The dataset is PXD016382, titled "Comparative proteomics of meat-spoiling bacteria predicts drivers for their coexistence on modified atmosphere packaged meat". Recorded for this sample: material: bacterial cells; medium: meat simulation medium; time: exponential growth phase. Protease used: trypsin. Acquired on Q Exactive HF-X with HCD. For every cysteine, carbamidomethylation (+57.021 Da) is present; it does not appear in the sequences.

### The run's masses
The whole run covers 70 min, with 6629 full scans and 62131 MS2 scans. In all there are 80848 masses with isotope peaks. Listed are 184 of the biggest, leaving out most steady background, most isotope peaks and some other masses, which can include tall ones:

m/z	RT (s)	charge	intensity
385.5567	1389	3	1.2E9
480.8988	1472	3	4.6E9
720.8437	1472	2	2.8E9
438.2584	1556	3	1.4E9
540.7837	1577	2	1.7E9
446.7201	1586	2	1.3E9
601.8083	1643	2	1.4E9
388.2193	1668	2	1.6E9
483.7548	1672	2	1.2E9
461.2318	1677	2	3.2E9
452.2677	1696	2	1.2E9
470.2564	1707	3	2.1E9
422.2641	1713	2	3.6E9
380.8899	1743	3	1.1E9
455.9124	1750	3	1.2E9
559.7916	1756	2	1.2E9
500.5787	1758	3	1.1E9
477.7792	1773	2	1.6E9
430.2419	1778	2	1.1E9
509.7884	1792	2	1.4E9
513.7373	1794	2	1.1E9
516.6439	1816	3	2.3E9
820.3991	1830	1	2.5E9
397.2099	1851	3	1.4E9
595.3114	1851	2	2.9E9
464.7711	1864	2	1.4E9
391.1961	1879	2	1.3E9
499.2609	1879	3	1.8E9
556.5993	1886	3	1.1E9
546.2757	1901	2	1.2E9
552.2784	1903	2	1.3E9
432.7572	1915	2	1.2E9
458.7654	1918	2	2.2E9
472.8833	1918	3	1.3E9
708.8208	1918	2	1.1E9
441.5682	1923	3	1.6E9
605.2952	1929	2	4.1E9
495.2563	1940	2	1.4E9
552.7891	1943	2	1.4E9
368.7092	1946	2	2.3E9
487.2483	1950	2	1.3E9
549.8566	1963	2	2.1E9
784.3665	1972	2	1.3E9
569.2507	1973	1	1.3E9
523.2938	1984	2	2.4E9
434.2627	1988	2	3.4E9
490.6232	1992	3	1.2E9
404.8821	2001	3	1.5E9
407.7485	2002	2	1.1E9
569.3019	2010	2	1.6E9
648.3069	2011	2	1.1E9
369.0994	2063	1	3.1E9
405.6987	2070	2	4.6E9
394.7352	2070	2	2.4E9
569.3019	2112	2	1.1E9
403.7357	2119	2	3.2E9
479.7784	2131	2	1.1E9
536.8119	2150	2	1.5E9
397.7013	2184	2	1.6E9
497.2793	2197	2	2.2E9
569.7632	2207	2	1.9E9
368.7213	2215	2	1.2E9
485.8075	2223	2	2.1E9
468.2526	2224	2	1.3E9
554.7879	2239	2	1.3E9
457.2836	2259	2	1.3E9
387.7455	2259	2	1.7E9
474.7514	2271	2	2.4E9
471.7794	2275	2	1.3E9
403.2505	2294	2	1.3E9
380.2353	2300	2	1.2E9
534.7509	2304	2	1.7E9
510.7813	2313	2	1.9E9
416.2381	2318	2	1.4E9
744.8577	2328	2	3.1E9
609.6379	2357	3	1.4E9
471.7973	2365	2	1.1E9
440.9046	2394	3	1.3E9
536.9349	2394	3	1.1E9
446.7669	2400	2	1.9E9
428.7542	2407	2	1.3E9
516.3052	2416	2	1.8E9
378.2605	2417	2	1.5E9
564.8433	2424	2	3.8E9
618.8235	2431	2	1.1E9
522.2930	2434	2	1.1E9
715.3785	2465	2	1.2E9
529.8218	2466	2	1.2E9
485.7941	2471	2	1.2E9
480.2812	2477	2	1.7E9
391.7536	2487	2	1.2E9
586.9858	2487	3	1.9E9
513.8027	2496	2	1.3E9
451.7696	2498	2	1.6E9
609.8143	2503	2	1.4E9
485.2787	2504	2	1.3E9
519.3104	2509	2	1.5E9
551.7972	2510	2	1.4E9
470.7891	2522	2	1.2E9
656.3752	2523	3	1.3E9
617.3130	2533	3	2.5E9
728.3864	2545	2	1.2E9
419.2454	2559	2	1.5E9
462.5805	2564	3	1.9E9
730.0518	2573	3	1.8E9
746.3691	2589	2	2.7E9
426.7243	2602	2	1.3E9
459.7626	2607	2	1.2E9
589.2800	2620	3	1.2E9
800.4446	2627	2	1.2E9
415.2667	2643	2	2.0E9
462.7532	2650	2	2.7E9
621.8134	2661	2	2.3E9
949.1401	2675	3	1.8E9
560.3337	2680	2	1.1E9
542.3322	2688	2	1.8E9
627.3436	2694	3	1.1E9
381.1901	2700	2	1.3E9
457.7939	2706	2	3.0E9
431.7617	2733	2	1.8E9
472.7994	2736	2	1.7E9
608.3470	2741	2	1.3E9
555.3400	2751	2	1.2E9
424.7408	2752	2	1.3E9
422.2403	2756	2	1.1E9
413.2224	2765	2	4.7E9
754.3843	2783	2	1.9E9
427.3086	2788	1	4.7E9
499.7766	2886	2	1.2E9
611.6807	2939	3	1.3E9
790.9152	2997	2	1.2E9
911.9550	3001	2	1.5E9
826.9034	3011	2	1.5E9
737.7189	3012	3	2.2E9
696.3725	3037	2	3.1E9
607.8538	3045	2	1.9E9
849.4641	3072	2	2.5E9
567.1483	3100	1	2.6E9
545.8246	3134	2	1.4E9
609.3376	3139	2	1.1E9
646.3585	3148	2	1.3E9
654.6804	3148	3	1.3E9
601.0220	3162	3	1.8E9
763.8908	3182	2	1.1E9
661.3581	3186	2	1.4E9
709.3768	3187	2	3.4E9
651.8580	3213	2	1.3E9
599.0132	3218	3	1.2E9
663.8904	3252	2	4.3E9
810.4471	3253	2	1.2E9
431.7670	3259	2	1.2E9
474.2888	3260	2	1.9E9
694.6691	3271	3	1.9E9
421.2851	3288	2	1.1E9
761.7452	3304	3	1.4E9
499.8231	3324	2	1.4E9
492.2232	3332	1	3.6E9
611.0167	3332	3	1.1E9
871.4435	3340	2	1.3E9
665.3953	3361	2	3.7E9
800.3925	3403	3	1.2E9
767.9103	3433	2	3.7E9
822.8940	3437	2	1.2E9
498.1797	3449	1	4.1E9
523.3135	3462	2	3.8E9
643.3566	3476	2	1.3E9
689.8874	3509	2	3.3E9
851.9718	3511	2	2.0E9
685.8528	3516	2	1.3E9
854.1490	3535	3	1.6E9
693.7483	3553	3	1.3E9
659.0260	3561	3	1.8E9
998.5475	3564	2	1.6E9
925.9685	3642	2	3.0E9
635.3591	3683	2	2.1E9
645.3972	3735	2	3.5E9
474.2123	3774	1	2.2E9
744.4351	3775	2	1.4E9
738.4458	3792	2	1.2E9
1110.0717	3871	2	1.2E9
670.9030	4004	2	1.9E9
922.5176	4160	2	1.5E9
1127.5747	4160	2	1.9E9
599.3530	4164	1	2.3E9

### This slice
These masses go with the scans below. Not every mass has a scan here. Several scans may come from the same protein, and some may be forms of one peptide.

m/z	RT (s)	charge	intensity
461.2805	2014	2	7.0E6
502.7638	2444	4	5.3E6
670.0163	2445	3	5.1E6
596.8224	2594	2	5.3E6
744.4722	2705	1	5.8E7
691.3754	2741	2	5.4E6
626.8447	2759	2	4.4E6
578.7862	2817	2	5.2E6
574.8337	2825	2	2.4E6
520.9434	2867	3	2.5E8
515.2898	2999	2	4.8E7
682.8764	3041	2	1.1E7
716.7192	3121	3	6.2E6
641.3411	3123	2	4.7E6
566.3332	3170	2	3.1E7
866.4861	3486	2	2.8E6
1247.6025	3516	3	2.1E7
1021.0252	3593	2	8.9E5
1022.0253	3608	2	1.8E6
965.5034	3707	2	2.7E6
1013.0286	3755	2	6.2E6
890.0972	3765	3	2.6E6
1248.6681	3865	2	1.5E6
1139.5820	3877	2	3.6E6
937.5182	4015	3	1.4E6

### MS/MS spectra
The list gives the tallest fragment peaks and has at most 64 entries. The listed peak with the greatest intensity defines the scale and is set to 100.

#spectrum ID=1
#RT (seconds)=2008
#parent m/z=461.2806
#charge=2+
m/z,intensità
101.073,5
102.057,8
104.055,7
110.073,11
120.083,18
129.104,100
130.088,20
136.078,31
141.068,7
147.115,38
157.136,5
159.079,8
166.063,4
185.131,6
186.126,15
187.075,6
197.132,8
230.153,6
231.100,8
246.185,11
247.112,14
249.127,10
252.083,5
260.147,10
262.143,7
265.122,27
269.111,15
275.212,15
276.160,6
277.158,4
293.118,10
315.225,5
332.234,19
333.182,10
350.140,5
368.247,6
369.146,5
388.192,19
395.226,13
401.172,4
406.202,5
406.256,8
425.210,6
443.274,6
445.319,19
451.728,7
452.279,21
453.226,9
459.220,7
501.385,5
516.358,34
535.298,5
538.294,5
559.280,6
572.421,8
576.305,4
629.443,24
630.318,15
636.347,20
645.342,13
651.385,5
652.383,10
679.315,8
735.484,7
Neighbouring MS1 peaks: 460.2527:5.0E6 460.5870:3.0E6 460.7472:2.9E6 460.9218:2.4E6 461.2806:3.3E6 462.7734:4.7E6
Assignment: EYLALGKK (confidence 90%); alternatively ADYAILKK (confidence 5%)
The fragments do not clearly separate these candidates.
Peak identities (top candidate): 102.057 is a1, 129.104 is y1-H2O, 130.088 is y1-NH3, 136.078 is Y immonium, 147.115 is y1, 265.122 is a2, 275.212 is y2, 293.118 is b2, 315.225 is y6++, 332.234 is y3, 388.192 is b3-H2O, 406.202 is b3, 445.319 is y4, 452.279 is p-H2O++, 516.358 is y5, 629.443 is y6
Another precursor seems to contribute: TKVDDAITEMKK, charge 3, m/z 460.25; its peaks: 230.153 is b2, 406.256 is y3, 535.298 is y4, 559.280 is b5, 630.318 is b6, 636.347 is y5

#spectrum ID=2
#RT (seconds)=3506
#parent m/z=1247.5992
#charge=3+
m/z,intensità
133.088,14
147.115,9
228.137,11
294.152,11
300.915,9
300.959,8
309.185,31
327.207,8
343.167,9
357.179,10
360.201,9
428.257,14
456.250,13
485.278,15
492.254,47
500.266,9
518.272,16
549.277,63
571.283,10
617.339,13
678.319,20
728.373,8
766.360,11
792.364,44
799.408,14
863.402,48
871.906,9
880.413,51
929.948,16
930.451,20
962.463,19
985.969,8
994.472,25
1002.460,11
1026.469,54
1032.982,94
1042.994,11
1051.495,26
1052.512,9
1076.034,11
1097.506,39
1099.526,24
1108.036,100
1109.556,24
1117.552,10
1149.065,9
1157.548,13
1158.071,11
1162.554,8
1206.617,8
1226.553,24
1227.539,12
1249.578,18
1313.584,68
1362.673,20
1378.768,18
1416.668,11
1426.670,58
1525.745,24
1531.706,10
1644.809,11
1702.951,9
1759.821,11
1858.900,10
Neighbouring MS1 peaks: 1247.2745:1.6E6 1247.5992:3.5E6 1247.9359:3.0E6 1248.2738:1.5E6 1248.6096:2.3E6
Assignment: none found

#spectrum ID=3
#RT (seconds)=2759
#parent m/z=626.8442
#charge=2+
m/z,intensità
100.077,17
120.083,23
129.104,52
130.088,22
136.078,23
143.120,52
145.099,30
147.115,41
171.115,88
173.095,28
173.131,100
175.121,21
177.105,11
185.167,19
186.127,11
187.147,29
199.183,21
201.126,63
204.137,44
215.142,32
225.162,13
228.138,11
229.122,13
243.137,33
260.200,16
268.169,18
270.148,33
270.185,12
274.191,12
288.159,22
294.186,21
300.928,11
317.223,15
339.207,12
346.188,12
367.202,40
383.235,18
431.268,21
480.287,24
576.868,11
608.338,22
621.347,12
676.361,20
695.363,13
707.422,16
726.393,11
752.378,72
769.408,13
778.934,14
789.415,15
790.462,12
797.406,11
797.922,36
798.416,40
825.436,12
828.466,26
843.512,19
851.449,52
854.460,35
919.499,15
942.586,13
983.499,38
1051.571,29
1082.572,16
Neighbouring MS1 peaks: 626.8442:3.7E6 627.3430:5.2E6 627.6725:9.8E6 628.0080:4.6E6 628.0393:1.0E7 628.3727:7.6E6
Assignment: VAVEM(ox)VQSVFK (confidence 99%)
Protein: Probable tRNA sulfurtransferase (thiI, A0AAW9JY19)
Peak identities: 120.083 is F immonium, 129.104 is y1-H2O, 130.088 is y1-NH3, 143.120 is a2, 147.115 is y1, 171.115 is b2, 270.185 is b3, 294.186 is y2, 480.287 is y4, 707.422 is y6, 790.462 is y7-CH4SO, 854.460 is y7, 919.499 is y8-CH4SO, 983.499 is y8, 1082.572 is y9

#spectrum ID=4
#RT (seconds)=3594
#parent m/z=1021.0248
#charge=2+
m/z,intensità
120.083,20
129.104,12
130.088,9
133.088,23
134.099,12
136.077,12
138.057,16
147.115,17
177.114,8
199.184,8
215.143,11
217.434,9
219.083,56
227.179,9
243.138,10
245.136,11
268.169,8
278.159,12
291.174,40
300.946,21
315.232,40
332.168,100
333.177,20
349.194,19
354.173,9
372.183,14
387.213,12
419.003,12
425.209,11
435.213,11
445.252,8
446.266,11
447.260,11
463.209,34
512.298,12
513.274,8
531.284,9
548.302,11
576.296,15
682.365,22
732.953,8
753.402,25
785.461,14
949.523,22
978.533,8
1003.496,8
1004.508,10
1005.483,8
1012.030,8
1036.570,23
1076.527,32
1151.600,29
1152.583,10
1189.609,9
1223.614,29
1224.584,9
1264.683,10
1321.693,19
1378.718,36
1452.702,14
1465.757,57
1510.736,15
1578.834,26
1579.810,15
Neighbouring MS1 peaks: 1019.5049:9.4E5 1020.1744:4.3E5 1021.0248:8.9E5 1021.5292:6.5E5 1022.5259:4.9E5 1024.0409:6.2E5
Assignment: AM(ox)LMLSGGIDSPVAGYLAMK (confidence 99%)
Protein: Probable tRNA sulfurtransferase (thiI, A0AAW9JY19)
Peak identities: 129.104 is y1-H2O, 130.088 is y1-NH3, 136.077 is Y immonium, 147.115 is y1, 219.083 is b2, 245.136 is LM internal, 268.169 is b3-CH4SO, 278.159 is y2, 332.168 is b3, 349.194 is y3, 435.213 is a4, 445.252 is y4-NH3, 463.209 is b4, 512.298 is b5-CH4SO, 548.302 is a5, 576.296 is b5, 682.365 is y6, 753.402 is y7, 949.523 is y9, 1005.483 is b10, 1012.030 is p-H2O++, 1036.570 is y10, 1151.600 is y11, 1264.683 is y12, 1321.693 is y13, 1378.718 is y14, 1465.757 is y15, 1578.834 is y16

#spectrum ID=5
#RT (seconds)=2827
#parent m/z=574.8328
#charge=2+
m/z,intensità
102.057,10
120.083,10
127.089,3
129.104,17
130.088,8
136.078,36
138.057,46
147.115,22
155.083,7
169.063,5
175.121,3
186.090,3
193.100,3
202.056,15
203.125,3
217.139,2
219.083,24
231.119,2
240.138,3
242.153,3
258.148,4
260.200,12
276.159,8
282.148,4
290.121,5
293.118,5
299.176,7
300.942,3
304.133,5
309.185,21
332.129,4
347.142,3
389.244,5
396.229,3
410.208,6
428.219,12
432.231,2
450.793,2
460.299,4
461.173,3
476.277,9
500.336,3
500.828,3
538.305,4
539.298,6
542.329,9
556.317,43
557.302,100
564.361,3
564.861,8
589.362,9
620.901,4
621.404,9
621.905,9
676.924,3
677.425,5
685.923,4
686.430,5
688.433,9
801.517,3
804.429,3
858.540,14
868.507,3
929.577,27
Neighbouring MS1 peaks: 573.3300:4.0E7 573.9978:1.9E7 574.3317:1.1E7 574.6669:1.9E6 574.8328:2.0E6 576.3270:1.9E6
Assignment: AM(ox)AGLVISEIK with an M+1 precursor (confidence 99%)
Protein: Probable tRNA sulfurtransferase (thiI, A0AAW9JY19)
Peak identities: 102.057 is E immonium, 129.104 is y1-H2O, 130.088 is y1-NH3, 147.115 is y1, 155.083 is b2-CH4SO, 219.083 is b2, 242.153 is AGL internal, 260.200 is y2, 290.121 is b3, 347.142 is b4, 389.244 is y3, 396.229 is b5-CH4SO, 476.277 is y4, 542.329 is p-CH4SO++, 589.362 is y5, 688.433 is y6, 801.517 is y7, 858.540 is y8, 929.577 is y9

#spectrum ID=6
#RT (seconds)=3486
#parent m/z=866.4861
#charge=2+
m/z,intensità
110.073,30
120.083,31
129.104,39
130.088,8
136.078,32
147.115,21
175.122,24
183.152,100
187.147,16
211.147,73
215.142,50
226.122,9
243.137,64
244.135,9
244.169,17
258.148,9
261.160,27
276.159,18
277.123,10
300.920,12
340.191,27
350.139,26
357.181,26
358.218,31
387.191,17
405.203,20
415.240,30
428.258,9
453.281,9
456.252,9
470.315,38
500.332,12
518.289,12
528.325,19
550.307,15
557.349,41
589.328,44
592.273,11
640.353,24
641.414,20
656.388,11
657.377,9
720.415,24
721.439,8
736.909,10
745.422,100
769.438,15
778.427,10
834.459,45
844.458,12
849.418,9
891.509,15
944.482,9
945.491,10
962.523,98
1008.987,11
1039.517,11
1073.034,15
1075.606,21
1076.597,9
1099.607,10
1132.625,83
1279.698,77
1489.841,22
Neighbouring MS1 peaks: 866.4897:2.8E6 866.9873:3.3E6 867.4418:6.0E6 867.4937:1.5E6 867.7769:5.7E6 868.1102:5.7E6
Assignment: LEPIFGIQNYSPVVR (confidence 99%)
Protein: Probable tRNA sulfurtransferase (thiI, A0AAW9JY19)
Peak identities: 120.083 is F immonium, 136.078 is Y immonium, 175.122 is y1, 183.152 is PI-CO internal, 211.147 is PI internal, 215.142 is a2, 243.137 is b2, 340.191 is b3, 358.218 is PIF internal, 415.240 is PIFG internal, 453.281 is b4, 470.315 is y4, 528.325 is PIFGI internal, 557.349 is y5, 640.353 is y11++, 656.388 is PIFGIQ internal, 657.377 is b6, 720.415 is y6, 736.909 is y13-NH3++, 745.422 is y13++, 834.459 is y7, 945.491 is y8-NH3, 962.523 is y8, 1075.606 is y9, 1132.625 is y10, 1279.698 is y11, 1489.841 is y13

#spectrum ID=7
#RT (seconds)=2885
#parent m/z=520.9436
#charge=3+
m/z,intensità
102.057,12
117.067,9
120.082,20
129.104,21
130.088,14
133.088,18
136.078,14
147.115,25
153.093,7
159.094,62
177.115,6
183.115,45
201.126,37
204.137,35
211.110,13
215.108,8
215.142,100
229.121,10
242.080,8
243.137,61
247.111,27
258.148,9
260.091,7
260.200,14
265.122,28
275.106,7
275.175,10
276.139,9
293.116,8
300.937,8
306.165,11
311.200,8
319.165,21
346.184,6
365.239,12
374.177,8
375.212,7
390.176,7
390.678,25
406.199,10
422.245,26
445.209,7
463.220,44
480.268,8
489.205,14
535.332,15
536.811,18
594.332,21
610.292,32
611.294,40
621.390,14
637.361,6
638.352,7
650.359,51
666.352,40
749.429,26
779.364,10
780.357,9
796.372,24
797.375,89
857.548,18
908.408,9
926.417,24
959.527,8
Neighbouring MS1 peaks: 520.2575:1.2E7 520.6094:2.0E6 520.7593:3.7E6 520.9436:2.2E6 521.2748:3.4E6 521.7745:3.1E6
Assignment: no reliable match

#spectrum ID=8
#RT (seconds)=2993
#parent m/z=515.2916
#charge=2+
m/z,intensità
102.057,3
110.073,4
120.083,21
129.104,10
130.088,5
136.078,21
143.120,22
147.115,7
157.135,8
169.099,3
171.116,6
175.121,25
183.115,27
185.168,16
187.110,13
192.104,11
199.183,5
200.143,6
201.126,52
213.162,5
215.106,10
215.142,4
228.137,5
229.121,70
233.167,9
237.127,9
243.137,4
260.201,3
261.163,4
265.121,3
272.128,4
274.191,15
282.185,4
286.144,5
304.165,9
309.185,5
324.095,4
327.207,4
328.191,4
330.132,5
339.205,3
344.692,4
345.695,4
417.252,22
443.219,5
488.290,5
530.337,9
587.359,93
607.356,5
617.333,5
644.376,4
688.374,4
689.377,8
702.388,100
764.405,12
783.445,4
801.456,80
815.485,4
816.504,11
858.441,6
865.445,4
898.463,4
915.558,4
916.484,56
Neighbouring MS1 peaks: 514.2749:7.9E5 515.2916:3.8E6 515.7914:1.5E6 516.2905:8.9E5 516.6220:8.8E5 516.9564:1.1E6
Assignment: LDVDGLIER (confidence 99%)
Protein: Probable tRNA sulfurtransferase (thiI, A0AAW9JY19)
Peak identities: 102.057 is E immonium, 143.120 is GL-CO internal, 171.116 is GL internal, 175.121 is y1, 187.110 is DV-CO internal, 201.126 is a2, 215.106 is DV internal, 215.142 is IE-CO internal, 229.121 is b2, 243.137 is IE internal, 272.128 is VDG internal, 286.144 is DGL internal, 304.165 is y2, 328.191 is b3, 330.132 is DVD internal, 417.252 is y3, 443.219 is b4, 530.337 is y4, 587.359 is y5, 702.388 is y6, 783.445 is y7-H2O, 801.456 is y7, 916.484 is y8

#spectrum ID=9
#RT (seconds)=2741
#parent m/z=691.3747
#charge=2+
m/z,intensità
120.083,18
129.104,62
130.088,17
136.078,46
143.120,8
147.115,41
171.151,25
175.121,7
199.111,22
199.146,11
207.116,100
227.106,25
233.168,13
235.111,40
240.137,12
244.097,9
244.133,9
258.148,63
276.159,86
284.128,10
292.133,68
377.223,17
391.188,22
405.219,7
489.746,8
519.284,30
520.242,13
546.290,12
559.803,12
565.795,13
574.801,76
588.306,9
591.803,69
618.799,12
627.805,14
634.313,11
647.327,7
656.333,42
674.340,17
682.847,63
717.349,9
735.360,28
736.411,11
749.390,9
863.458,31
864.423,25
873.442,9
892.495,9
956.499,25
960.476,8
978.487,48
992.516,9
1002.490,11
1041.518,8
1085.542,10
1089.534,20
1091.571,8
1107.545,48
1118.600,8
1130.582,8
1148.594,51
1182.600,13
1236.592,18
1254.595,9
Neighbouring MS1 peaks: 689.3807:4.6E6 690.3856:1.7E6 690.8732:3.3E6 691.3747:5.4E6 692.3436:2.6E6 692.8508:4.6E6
Assignment: VVPEGYLM(ox)TVTR with an M+1 precursor (confidence 75%)
Protein: Probable tRNA sulfurtransferase (thiI, A0AAW9JY19), if the peptide is right
Peak identities: 136.078 is Y immonium, 171.151 is a2, 175.121 is y1, 199.146 is b2, 559.803 is y10-CH4SO++, 591.803 is y10++, 736.411 is y6, 892.495 is y8-CH4SO, 956.499 is y8, 1085.542 is y9, 1118.600 is y10-CH4SO, 1182.600 is y10

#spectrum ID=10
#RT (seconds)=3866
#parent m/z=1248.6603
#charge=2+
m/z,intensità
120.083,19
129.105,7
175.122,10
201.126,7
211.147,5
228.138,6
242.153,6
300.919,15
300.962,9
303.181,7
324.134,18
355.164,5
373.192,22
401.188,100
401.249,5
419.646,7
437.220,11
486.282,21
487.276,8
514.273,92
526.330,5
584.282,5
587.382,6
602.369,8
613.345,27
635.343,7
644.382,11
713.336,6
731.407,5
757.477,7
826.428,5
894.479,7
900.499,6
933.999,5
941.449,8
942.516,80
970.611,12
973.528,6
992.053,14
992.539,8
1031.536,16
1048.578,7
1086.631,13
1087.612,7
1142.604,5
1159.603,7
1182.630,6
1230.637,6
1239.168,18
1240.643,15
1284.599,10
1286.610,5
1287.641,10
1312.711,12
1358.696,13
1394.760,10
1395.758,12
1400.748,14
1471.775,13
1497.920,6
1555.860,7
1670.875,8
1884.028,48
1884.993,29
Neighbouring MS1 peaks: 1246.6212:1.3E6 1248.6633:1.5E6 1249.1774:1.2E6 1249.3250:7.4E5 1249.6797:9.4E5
Assignment: ADHLFELDTNDINQLLGAEVLR (confidence 90%)
Protein: Probable tRNA sulfurtransferase (thiI, A0AAW9JY19)
Peak identities: 120.083 is F immonium, 175.122 is y1, 324.134 is b3, 437.220 is b4, 584.282 is b5, 644.382 is y6, 713.336 is b6, 757.477 is y7, 826.428 is b7, 941.449 is b8, 1555.860 is y14, 1670.875 is y15

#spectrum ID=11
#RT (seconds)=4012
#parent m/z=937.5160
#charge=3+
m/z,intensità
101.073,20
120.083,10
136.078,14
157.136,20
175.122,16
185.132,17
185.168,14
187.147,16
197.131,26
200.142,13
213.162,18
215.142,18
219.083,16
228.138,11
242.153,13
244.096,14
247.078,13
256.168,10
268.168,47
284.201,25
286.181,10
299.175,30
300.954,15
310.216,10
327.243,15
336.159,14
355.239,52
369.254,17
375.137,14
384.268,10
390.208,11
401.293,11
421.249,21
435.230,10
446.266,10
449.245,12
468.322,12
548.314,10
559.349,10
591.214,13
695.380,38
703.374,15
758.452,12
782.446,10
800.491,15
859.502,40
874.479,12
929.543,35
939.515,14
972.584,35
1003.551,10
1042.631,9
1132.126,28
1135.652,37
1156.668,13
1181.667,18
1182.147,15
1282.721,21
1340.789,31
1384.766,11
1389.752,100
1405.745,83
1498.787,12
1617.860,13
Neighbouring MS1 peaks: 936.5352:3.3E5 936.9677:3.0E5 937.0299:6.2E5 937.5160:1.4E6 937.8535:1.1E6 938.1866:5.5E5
Assignment: LTAYVGSIQFIEVPFTEIQEEIKR (confidence 90%)
Protein: Probable tRNA sulfurtransferase (thiI, A0AAW9JY19)
Peak identities: 101.073 is Q immonium, 120.083 is F immonium, 136.078 is Y immonium, 175.122 is y1, 187.147 is a2, 197.131 is b2-H2O, 200.142 is y3-NH3++, 215.142 is b2, 268.168 is b3-H2O, 286.181 is b3, 336.159 is TAY internal, 390.208 is FIE internal, 421.249 is a4, 435.230 is TAYV internal, 449.245 is b4, 548.314 is b5, 695.380 is y11++, 939.515 is y15++, 1003.551 is y16++, 1132.126 is y19++, 1389.752 is y11, 1617.860 is y13

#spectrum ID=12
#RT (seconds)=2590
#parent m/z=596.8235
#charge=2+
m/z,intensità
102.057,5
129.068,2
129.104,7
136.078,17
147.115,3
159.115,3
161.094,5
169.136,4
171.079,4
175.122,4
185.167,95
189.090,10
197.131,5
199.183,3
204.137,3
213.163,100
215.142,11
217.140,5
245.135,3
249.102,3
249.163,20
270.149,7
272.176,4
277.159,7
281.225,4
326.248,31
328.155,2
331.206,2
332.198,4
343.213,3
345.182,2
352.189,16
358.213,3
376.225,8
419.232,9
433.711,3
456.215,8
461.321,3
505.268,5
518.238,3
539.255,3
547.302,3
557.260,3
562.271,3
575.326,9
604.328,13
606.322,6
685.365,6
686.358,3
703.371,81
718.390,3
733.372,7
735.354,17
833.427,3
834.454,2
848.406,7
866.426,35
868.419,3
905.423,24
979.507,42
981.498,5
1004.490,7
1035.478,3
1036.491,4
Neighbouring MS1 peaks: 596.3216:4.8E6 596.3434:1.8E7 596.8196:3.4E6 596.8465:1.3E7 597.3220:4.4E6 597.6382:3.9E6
Assignment: VILMCGVSGAGK with an M+1 precursor (confidence 99%)
Protein: ATP-binding protein (BN424_mp0032, A0A1Z5AYJ1)
Peak identities: 129.104 is y1-H2O, 147.115 is y1, 185.167 is a2, 204.137 is y2, 213.163 is b2, 326.248 is b3, 332.198 is y4, 419.232 is y5, 575.326 is y7, 735.354 is y8

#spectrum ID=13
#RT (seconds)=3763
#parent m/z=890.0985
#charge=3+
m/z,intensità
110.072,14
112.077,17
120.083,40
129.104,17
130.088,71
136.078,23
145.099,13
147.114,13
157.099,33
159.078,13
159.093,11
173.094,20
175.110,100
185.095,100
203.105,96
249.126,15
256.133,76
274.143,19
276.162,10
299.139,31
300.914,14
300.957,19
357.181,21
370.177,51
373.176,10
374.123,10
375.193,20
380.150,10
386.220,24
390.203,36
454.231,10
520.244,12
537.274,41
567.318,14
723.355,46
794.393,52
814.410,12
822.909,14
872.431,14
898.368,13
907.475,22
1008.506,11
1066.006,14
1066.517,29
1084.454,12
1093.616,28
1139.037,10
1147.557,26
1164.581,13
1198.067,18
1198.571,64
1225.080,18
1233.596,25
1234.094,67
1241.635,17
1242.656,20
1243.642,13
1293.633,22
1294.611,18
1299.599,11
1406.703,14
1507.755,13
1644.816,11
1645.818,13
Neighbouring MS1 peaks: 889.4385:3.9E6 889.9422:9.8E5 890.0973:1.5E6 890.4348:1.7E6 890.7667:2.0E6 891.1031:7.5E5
Assignment: TTATYDEEIHTIEEQLAWFNEK (confidence 99%)
Protein: N-acetyltransferase family protein (RAK27_14230, A0AAW9JSM4)
Peak identities: 110.072 is H immonium, 120.083 is F immonium, 129.104 is y1-H2O, 130.088 is y1-NH3, 136.078 is Y immonium, 145.099 is TA-CO internal, 147.114 is y1, 159.093 is W immonium, 173.094 is TA internal, 175.110 is a2, 185.095 is b2-H2O, 203.105 is b2, 256.133 is b3-H2O, 274.143 is b3, 276.162 is y2, 357.181 is b4-H2O, 373.176 is y3-NH3, 374.123 is DEE internal, 375.193 is b4, 380.150 is TYD internal, 390.203 is y3, 454.231 is y7++, 520.244 is b5-H2O, 537.274 is y4, 723.355 is y5, 794.393 is y6, 814.410 is y13-NH3++, 822.909 is y13++, 907.475 is y7, 1008.506 is y16++, 1066.006 is y17++, 1066.517 is b18++, 1139.037 is y18-NH3++, 1147.557 is y18++, 1164.581 is y9, 1198.067 is y19++, 1225.080 is y20-NH3++, 1233.596 is y20++, 1234.094 is y20++ M+1, 1293.633 is y10, 1406.703 is y11, 1507.755 is y12, 1644.816 is y13, 1645.818 is y13 M+1

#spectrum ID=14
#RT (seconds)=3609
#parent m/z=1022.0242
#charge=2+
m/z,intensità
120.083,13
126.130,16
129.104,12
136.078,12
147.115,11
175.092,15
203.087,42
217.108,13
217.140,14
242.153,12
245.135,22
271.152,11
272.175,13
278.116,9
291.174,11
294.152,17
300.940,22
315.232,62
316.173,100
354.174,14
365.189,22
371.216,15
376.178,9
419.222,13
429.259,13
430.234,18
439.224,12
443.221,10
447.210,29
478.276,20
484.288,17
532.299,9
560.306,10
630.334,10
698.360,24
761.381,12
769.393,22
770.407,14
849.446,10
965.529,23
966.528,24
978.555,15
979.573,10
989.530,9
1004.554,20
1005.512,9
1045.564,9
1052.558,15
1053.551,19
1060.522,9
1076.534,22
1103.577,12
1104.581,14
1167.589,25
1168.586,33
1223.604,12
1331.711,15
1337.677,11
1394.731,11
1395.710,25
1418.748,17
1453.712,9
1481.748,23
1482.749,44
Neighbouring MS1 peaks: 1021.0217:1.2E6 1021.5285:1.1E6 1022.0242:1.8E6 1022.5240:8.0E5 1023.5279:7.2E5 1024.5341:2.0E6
Assignment: GMLM(ox)LSGGIDSPVAGYLAM(ox)K (confidence 65%); alternatively GM(ox)LMLSGGIDSPVAGYLAM(ox)K (confidence 25%)
The peaks do not settle the modification site.
Protein: a variant or close relative of Probable tRNA sulfurtransferase (thiI, A0AAW9JY19)
Peak identities (top candidate): 129.104 is y1-H2O, 136.078 is Y immonium, 147.115 is y1, 294.152 is y2, 365.189 is y3, 478.276 is y4, 698.360 is y6, 769.393 is y7, 965.529 is y9, 966.528 is y9 M+1, 1052.558 is y10, 1167.589 is y11, 1168.586 is y11 M+1, 1337.677 is y13, 1394.731 is y14, 1481.748 is y15

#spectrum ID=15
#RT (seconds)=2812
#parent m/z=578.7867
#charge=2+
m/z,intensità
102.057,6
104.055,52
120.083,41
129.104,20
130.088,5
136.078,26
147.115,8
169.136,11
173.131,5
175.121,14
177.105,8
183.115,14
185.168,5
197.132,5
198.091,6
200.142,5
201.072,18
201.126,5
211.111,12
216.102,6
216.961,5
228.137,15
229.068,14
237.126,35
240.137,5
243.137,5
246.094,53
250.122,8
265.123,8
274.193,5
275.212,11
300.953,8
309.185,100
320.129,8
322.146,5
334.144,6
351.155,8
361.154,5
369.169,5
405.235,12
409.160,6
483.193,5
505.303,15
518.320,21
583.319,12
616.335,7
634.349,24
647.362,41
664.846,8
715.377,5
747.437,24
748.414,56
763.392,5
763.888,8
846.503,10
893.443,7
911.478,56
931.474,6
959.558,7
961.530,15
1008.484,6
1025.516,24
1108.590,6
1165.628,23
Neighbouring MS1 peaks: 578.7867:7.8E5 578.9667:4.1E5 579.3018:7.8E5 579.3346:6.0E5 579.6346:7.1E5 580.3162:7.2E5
Assignment: MNYTEIMVR (confidence 99%)
Protein: Probable tRNA sulfurtransferase (thiI, A0AAW9JY19)
Peak identities: 102.057 is E immonium, 104.055 is M immonium, 136.078 is Y immonium, 175.121 is y1, 229.068 is b2-NH3, 246.094 is b2, 274.193 is y2, 405.235 is y3, 409.160 is b3, 518.320 is y4, 647.362 is y5, 748.414 is y6, 911.478 is y7, 1008.484 is y8-NH3, 1025.516 is y8

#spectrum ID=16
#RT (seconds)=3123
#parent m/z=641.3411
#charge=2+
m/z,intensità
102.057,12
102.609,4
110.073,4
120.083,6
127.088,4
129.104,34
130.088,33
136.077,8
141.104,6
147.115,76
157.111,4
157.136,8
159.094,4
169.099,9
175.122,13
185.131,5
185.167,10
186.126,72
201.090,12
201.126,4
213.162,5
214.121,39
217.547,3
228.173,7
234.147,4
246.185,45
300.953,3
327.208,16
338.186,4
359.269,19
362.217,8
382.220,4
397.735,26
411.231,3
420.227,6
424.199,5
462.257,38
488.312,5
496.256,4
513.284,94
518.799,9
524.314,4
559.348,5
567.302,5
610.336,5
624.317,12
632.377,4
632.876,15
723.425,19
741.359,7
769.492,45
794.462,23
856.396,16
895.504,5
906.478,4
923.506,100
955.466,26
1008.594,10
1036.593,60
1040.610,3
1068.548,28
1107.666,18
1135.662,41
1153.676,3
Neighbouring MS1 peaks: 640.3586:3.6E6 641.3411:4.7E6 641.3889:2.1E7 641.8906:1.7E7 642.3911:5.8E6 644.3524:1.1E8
Assignment: NVIVDSSFWSK (confidence 90%)
Protein: ATP-binding protein (BN424_mp0032, A0A1Z5AYJ1)
Peak identities: 120.083 is F immonium, 129.104 is y1-H2O, 130.088 is y1-NH3, 147.115 is y1, 159.094 is W immonium, 186.126 is a2, 214.121 is b2, 234.147 is y2, 327.208 is b3, 420.227 is y3, 567.302 is y4, 741.359 is y6, 856.396 is y7, 955.466 is y8, 1068.548 is y9
Another precursor seems to contribute: RLQDPLAELVK, charge 2, m/z 641.39; its peaks: 246.185 is y2, 359.269 is y3, 488.312 is y4, 513.284 is b4, 559.348 is y5, 610.336 is b5, 723.425 is b6, 769.492 is y7, 794.462 is b7, 923.506 is b8, 1036.593 is b9, 1135.662 is b10

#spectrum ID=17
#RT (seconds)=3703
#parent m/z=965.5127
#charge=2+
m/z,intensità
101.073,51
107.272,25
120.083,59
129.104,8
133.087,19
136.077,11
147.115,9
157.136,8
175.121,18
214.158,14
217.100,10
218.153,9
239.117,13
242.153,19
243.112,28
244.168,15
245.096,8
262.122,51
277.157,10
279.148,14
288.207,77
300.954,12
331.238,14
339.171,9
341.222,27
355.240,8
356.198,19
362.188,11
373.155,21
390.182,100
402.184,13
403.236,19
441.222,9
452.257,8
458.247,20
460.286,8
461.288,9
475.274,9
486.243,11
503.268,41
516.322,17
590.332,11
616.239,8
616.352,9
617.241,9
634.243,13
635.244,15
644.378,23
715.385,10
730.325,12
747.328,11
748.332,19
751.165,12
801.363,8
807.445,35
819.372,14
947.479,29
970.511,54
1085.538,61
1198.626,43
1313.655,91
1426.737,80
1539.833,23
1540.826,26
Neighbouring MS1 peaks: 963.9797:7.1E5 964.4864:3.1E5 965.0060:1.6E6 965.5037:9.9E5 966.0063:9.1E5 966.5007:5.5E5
Assignment: FNQLLDLDYYQLDLR with an M+1 precursor (confidence 99%)
Protein: N-acetyltransferase family protein (RAK27_14230, A0AAW9JSM4)
Peak identities: 101.073 is Q immonium, 120.083 is F immonium, 136.077 is Y immonium, 175.121 is y1, 214.158 is QL-CO internal, 242.153 is QL internal, 243.112 is NQ internal, 245.096 is b2-NH3, 262.122 is b2, 288.207 is y2, 355.240 is QLL internal, 356.198 is NQL internal, 362.188 is a3, 373.155 is b3-NH3, 390.182 is b3, 403.236 is y3, 475.274 is a4, 486.243 is b4-NH3, 503.268 is b4, 516.322 is y4, 616.352 is b5, 644.378 is y5, 807.445 is y6, 970.511 is y7, 1085.538 is y8, 1198.626 is y9, 1313.655 is y10, 1426.737 is y11, 1539.833 is y12, 1540.826 is y12 M+1

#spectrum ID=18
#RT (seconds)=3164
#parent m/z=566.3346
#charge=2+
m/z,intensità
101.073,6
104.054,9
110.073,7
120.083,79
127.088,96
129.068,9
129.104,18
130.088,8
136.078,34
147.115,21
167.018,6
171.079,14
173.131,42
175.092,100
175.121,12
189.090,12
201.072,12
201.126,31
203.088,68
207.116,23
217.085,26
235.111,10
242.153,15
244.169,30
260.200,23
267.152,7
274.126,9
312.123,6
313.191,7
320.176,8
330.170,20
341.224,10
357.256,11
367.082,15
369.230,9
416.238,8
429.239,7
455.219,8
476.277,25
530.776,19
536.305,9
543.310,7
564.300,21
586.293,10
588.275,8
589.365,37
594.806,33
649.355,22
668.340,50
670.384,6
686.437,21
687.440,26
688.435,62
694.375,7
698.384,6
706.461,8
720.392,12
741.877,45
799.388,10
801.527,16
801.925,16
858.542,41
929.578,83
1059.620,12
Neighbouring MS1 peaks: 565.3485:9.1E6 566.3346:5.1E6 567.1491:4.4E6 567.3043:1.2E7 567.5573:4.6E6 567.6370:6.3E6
Assignment: AMAGLVISEIK (confidence 99%)
Protein: Probable tRNA sulfurtransferase (thiI, A0AAW9JY19)
Peak identities: 104.054 is M immonium, 129.104 is y1-H2O, 130.088 is y1-NH3, 147.115 is y1, 175.092 is a2, 203.088 is b2, 242.153 is AGL internal, 260.200 is y2, 274.126 is b3, 330.170 is ISE internal, 341.224 is AGLV internal, 429.239 is VISE internal, 476.277 is y4, 589.365 is y5, 688.435 is y6, 858.542 is y8, 929.578 is y9

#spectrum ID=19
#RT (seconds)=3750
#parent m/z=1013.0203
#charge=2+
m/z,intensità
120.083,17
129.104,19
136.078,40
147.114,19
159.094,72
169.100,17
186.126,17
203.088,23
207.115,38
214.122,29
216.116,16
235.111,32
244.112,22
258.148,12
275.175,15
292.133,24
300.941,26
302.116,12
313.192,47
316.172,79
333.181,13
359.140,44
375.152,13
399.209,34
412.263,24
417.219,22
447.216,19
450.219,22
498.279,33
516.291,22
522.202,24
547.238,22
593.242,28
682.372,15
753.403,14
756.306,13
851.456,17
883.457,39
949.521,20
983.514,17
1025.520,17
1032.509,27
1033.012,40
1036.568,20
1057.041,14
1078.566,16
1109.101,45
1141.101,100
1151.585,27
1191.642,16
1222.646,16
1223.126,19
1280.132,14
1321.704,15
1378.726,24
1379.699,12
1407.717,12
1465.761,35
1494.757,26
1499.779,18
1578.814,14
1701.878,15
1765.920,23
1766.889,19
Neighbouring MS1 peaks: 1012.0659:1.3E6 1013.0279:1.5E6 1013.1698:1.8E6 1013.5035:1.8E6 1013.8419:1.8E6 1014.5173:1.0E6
Against scan 4, the neutral mass is about 16.01 Da lighter. Recurring here: that scan's y7, y9, y10, y11, y13, y14, y15 and y16.
Assignment: AMLMLSGGIDSPVAGYLAMK (confidence 90%)
Protein: Probable tRNA sulfurtransferase (thiI, A0AAW9JY19)
Peak identities: 129.104 is y1-H2O, 136.078 is Y immonium, 147.114 is y1, 203.088 is b2, 258.148 is LSG internal, 292.133 is AGY internal, 316.172 is b3, 447.216 is b4, 682.372 is y6, 753.403 is y7, 949.521 is y9, 1036.568 is y10, 1151.585 is y11, 1321.704 is y13, 1378.726 is y14, 1465.761 is y15, 1578.814 is y16

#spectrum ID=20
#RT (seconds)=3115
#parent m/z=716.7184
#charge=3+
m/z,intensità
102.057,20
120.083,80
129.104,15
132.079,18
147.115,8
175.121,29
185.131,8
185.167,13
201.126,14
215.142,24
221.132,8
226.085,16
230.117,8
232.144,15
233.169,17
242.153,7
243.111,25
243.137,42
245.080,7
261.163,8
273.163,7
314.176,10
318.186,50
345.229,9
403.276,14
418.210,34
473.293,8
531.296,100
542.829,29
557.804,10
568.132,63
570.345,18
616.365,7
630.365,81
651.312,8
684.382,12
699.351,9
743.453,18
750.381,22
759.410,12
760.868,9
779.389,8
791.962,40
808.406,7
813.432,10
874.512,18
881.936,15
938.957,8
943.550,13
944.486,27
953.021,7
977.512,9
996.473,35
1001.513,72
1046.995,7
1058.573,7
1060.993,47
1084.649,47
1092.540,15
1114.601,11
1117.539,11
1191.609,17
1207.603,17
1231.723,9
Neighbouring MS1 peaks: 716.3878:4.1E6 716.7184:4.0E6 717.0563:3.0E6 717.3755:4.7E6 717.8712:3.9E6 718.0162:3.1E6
Assignment: NQTQTANSAFPITEDILKR with an M+1 precursor (confidence 85%)
Protein: ATP-binding protein (BN424_mp0032, A0A1Z5AYJ1)
Peak identities: 102.057 is E immonium, 120.083 is F immonium, 175.121 is y1, 226.085 is b2-NH3, 243.111 is b2, 542.829 is y9++, 616.365 is y10++, 874.512 is y7, 953.021 is y17++, 1084.649 is y9, 1231.723 is y10

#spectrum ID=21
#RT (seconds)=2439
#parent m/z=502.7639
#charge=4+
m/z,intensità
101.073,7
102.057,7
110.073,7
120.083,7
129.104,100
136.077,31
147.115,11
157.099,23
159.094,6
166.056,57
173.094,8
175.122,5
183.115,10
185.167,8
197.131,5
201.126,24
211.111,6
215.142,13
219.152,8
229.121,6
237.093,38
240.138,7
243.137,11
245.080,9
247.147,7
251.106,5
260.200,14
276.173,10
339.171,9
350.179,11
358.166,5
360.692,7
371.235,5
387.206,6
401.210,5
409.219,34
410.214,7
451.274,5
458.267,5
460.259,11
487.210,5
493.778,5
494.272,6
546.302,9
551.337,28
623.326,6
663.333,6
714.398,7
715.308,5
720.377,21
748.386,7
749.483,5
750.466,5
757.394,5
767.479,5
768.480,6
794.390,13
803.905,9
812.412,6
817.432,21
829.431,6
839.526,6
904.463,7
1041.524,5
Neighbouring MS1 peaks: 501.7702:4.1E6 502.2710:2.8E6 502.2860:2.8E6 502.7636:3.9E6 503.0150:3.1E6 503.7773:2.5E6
Assignment: GVEVQAVHFHSPPYTSPR (confidence 99%)
Protein: Probable tRNA sulfurtransferase (thiI, A0AAW9JY19)
Peak identities: 101.073 is Q immonium, 102.057 is E immonium, 110.073 is H immonium, 120.083 is F immonium, 129.104 is a2, 136.077 is Y immonium, 157.099 is b2, 175.122 is y1, 201.126 is VE-CO internal, 211.111 is VE-H2O internal, 229.121 is VE internal, 360.692 is y6++, 409.219 is y7++, 460.259 is y4, 623.326 is y5, 663.333 is y11++, 720.377 is y6, 748.386 is y13++, 803.905 is y14-NH3++, 812.412 is y14++, 817.432 is y7, 904.463 is y8, 1041.524 is y9

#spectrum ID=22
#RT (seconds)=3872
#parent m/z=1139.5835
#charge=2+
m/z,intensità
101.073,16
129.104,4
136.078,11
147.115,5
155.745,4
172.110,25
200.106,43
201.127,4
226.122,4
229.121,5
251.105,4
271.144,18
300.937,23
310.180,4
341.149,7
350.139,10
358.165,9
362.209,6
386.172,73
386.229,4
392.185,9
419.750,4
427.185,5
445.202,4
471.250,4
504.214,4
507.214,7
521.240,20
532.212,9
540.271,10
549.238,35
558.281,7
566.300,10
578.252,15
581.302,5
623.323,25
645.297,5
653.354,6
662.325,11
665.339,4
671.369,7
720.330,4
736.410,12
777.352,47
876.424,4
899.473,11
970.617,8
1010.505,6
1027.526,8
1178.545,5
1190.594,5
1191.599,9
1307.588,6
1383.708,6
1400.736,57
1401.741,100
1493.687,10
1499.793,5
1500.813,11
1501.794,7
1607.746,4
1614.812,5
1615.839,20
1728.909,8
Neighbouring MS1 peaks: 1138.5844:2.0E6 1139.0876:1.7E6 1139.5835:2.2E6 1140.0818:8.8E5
Assignment: LSIDELIWEDYGVYGVDYK with an M+1 precursor (confidence 80%)
Protein: ATP-binding protein (BN424_mp0032, A0A1Z5AYJ1), if the peptide is right
Peak identities: 129.104 is y1-H2O, 136.078 is Y immonium, 147.115 is y1, 201.127 is b2, 310.180 is y2, 540.271 is b5-H2O, 558.281 is b5, 581.302 is y5, 645.297 is y11-H2O++, 653.354 is b6-H2O, 671.369 is b6, 1178.545 is y10, 1307.588 is y11, 1493.687 is y12

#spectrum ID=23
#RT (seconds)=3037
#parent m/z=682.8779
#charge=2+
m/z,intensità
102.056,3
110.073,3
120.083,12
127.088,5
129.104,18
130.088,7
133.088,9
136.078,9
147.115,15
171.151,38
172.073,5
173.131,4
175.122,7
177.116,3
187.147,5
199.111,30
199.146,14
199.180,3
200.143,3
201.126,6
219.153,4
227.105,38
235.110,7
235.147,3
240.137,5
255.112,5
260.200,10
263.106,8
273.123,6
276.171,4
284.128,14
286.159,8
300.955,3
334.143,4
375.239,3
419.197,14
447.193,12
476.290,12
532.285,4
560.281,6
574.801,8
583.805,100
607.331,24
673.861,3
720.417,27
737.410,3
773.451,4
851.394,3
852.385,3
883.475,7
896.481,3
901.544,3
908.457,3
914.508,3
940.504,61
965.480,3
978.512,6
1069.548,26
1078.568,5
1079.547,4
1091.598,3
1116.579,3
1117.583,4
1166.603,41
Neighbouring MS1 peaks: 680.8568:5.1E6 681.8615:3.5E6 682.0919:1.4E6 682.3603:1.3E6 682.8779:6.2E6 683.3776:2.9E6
Assignment: VVPEGYLMTVTR (confidence 99%)
Protein: Probable tRNA sulfurtransferase (thiI, A0AAW9JY19)
Peak identities: 102.056 is E immonium, 136.078 is Y immonium, 171.151 is a2, 173.131 is TV-CO internal, 175.122 is y1, 199.111 is PE-CO internal, 199.146 is b2, 201.126 is TV internal, 227.105 is PE internal, 276.171 is y2, 284.128 is PEG internal, 375.239 is y3, 447.193 is PEGY internal, 476.290 is y4, 560.281 is PEGYL internal, 574.801 is y10-H2O++, 583.805 is y10++, 607.331 is y5, 720.417 is y6, 883.475 is y7, 940.504 is y8, 1069.548 is y9, 1166.603 is y10

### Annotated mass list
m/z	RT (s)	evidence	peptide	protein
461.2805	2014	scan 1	EYLALGKK	-
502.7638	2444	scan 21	GVEVQAVHFHSPPYTSPR	thiI
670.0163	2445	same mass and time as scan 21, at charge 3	GVEVQAVHFHSPPYTSPR	thiI
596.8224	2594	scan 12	VILMCGVSGAGK with an M+1 precursor	ATP-binding protein (A0A1Z5AYJ1)
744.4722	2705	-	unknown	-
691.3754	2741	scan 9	VVPEGYLM(ox)TVTR with an M+1 precursor (uncertain)	thiI, if the peptide is right
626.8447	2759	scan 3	VAVEM(ox)VQSVFK	thiI
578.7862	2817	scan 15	MNYTEIMVR	thiI
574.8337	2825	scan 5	AM(ox)AGLVISEIK with an M+1 precursor	thiI
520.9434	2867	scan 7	unknown	-
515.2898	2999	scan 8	LDVDGLIER	thiI
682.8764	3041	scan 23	VVPEGYLMTVTR	thiI
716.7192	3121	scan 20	NQTQTANSAFPITEDILKR with an M+1 precursor	ATP-binding protein (A0A1Z5AYJ1)
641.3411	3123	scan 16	NVIVDSSFWSK	ATP-binding protein (A0A1Z5AYJ1)
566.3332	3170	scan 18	AMAGLVISEIK	thiI
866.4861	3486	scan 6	LEPIFGIQNYSPVVR	thiI
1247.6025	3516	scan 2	unknown	-
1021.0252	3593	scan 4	AM(ox)LMLSGGIDSPVAGYLAMK	thiI
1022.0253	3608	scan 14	GMLM(ox)LSGGIDSPVAGYLAM(ox)K (site uncertain)	a variant or close relative of thiI
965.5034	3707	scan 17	FNQLLDLDYYQLDLR with an M+1 precursor	N-acetyltransferase family protein (A0AAW9JSM4)
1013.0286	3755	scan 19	AMLMLSGGIDSPVAGYLAMK	thiI
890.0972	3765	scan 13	TTATYDEEIHTIEEQLAWFNEK	N-acetyltransferase family protein (A0AAW9JSM4)
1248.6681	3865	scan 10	ADHLFELDTNDINQLLGAEVLR	thiI
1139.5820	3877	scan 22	LSIDELIWEDYGVYGVDYK with an M+1 precursor (uncertain)	ATP-binding protein (A0A1Z5AYJ1), if the peptide is right
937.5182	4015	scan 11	LTAYVGSIQFIEVPFTEIQEEIKR	thiI

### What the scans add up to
- Scans 3, 4, 5, 6, 8, 10, 11, 14, 15, 18, 19, 21 and 23: 11 peptides of Probable tRNA sulfurtransferase (thiI, A0AAW9JY19) or of its close relatives. Scan 9 may belong here too.
- Scans 12, 16 and 20: 3 peptides of ATP-binding protein (BN424_mp0032, A0A1Z5AYJ1). These scans cover residues 4-15, 76-86 and 123-141 of its 160 residues. Scan 22 may belong here too.
- Scans 13 and 17: 2 peptides of N-acetyltransferase family protein (RAK27_14230, A0AAW9JSM4). These scans cover residues 24-45 and 148-162 of its 165 residues.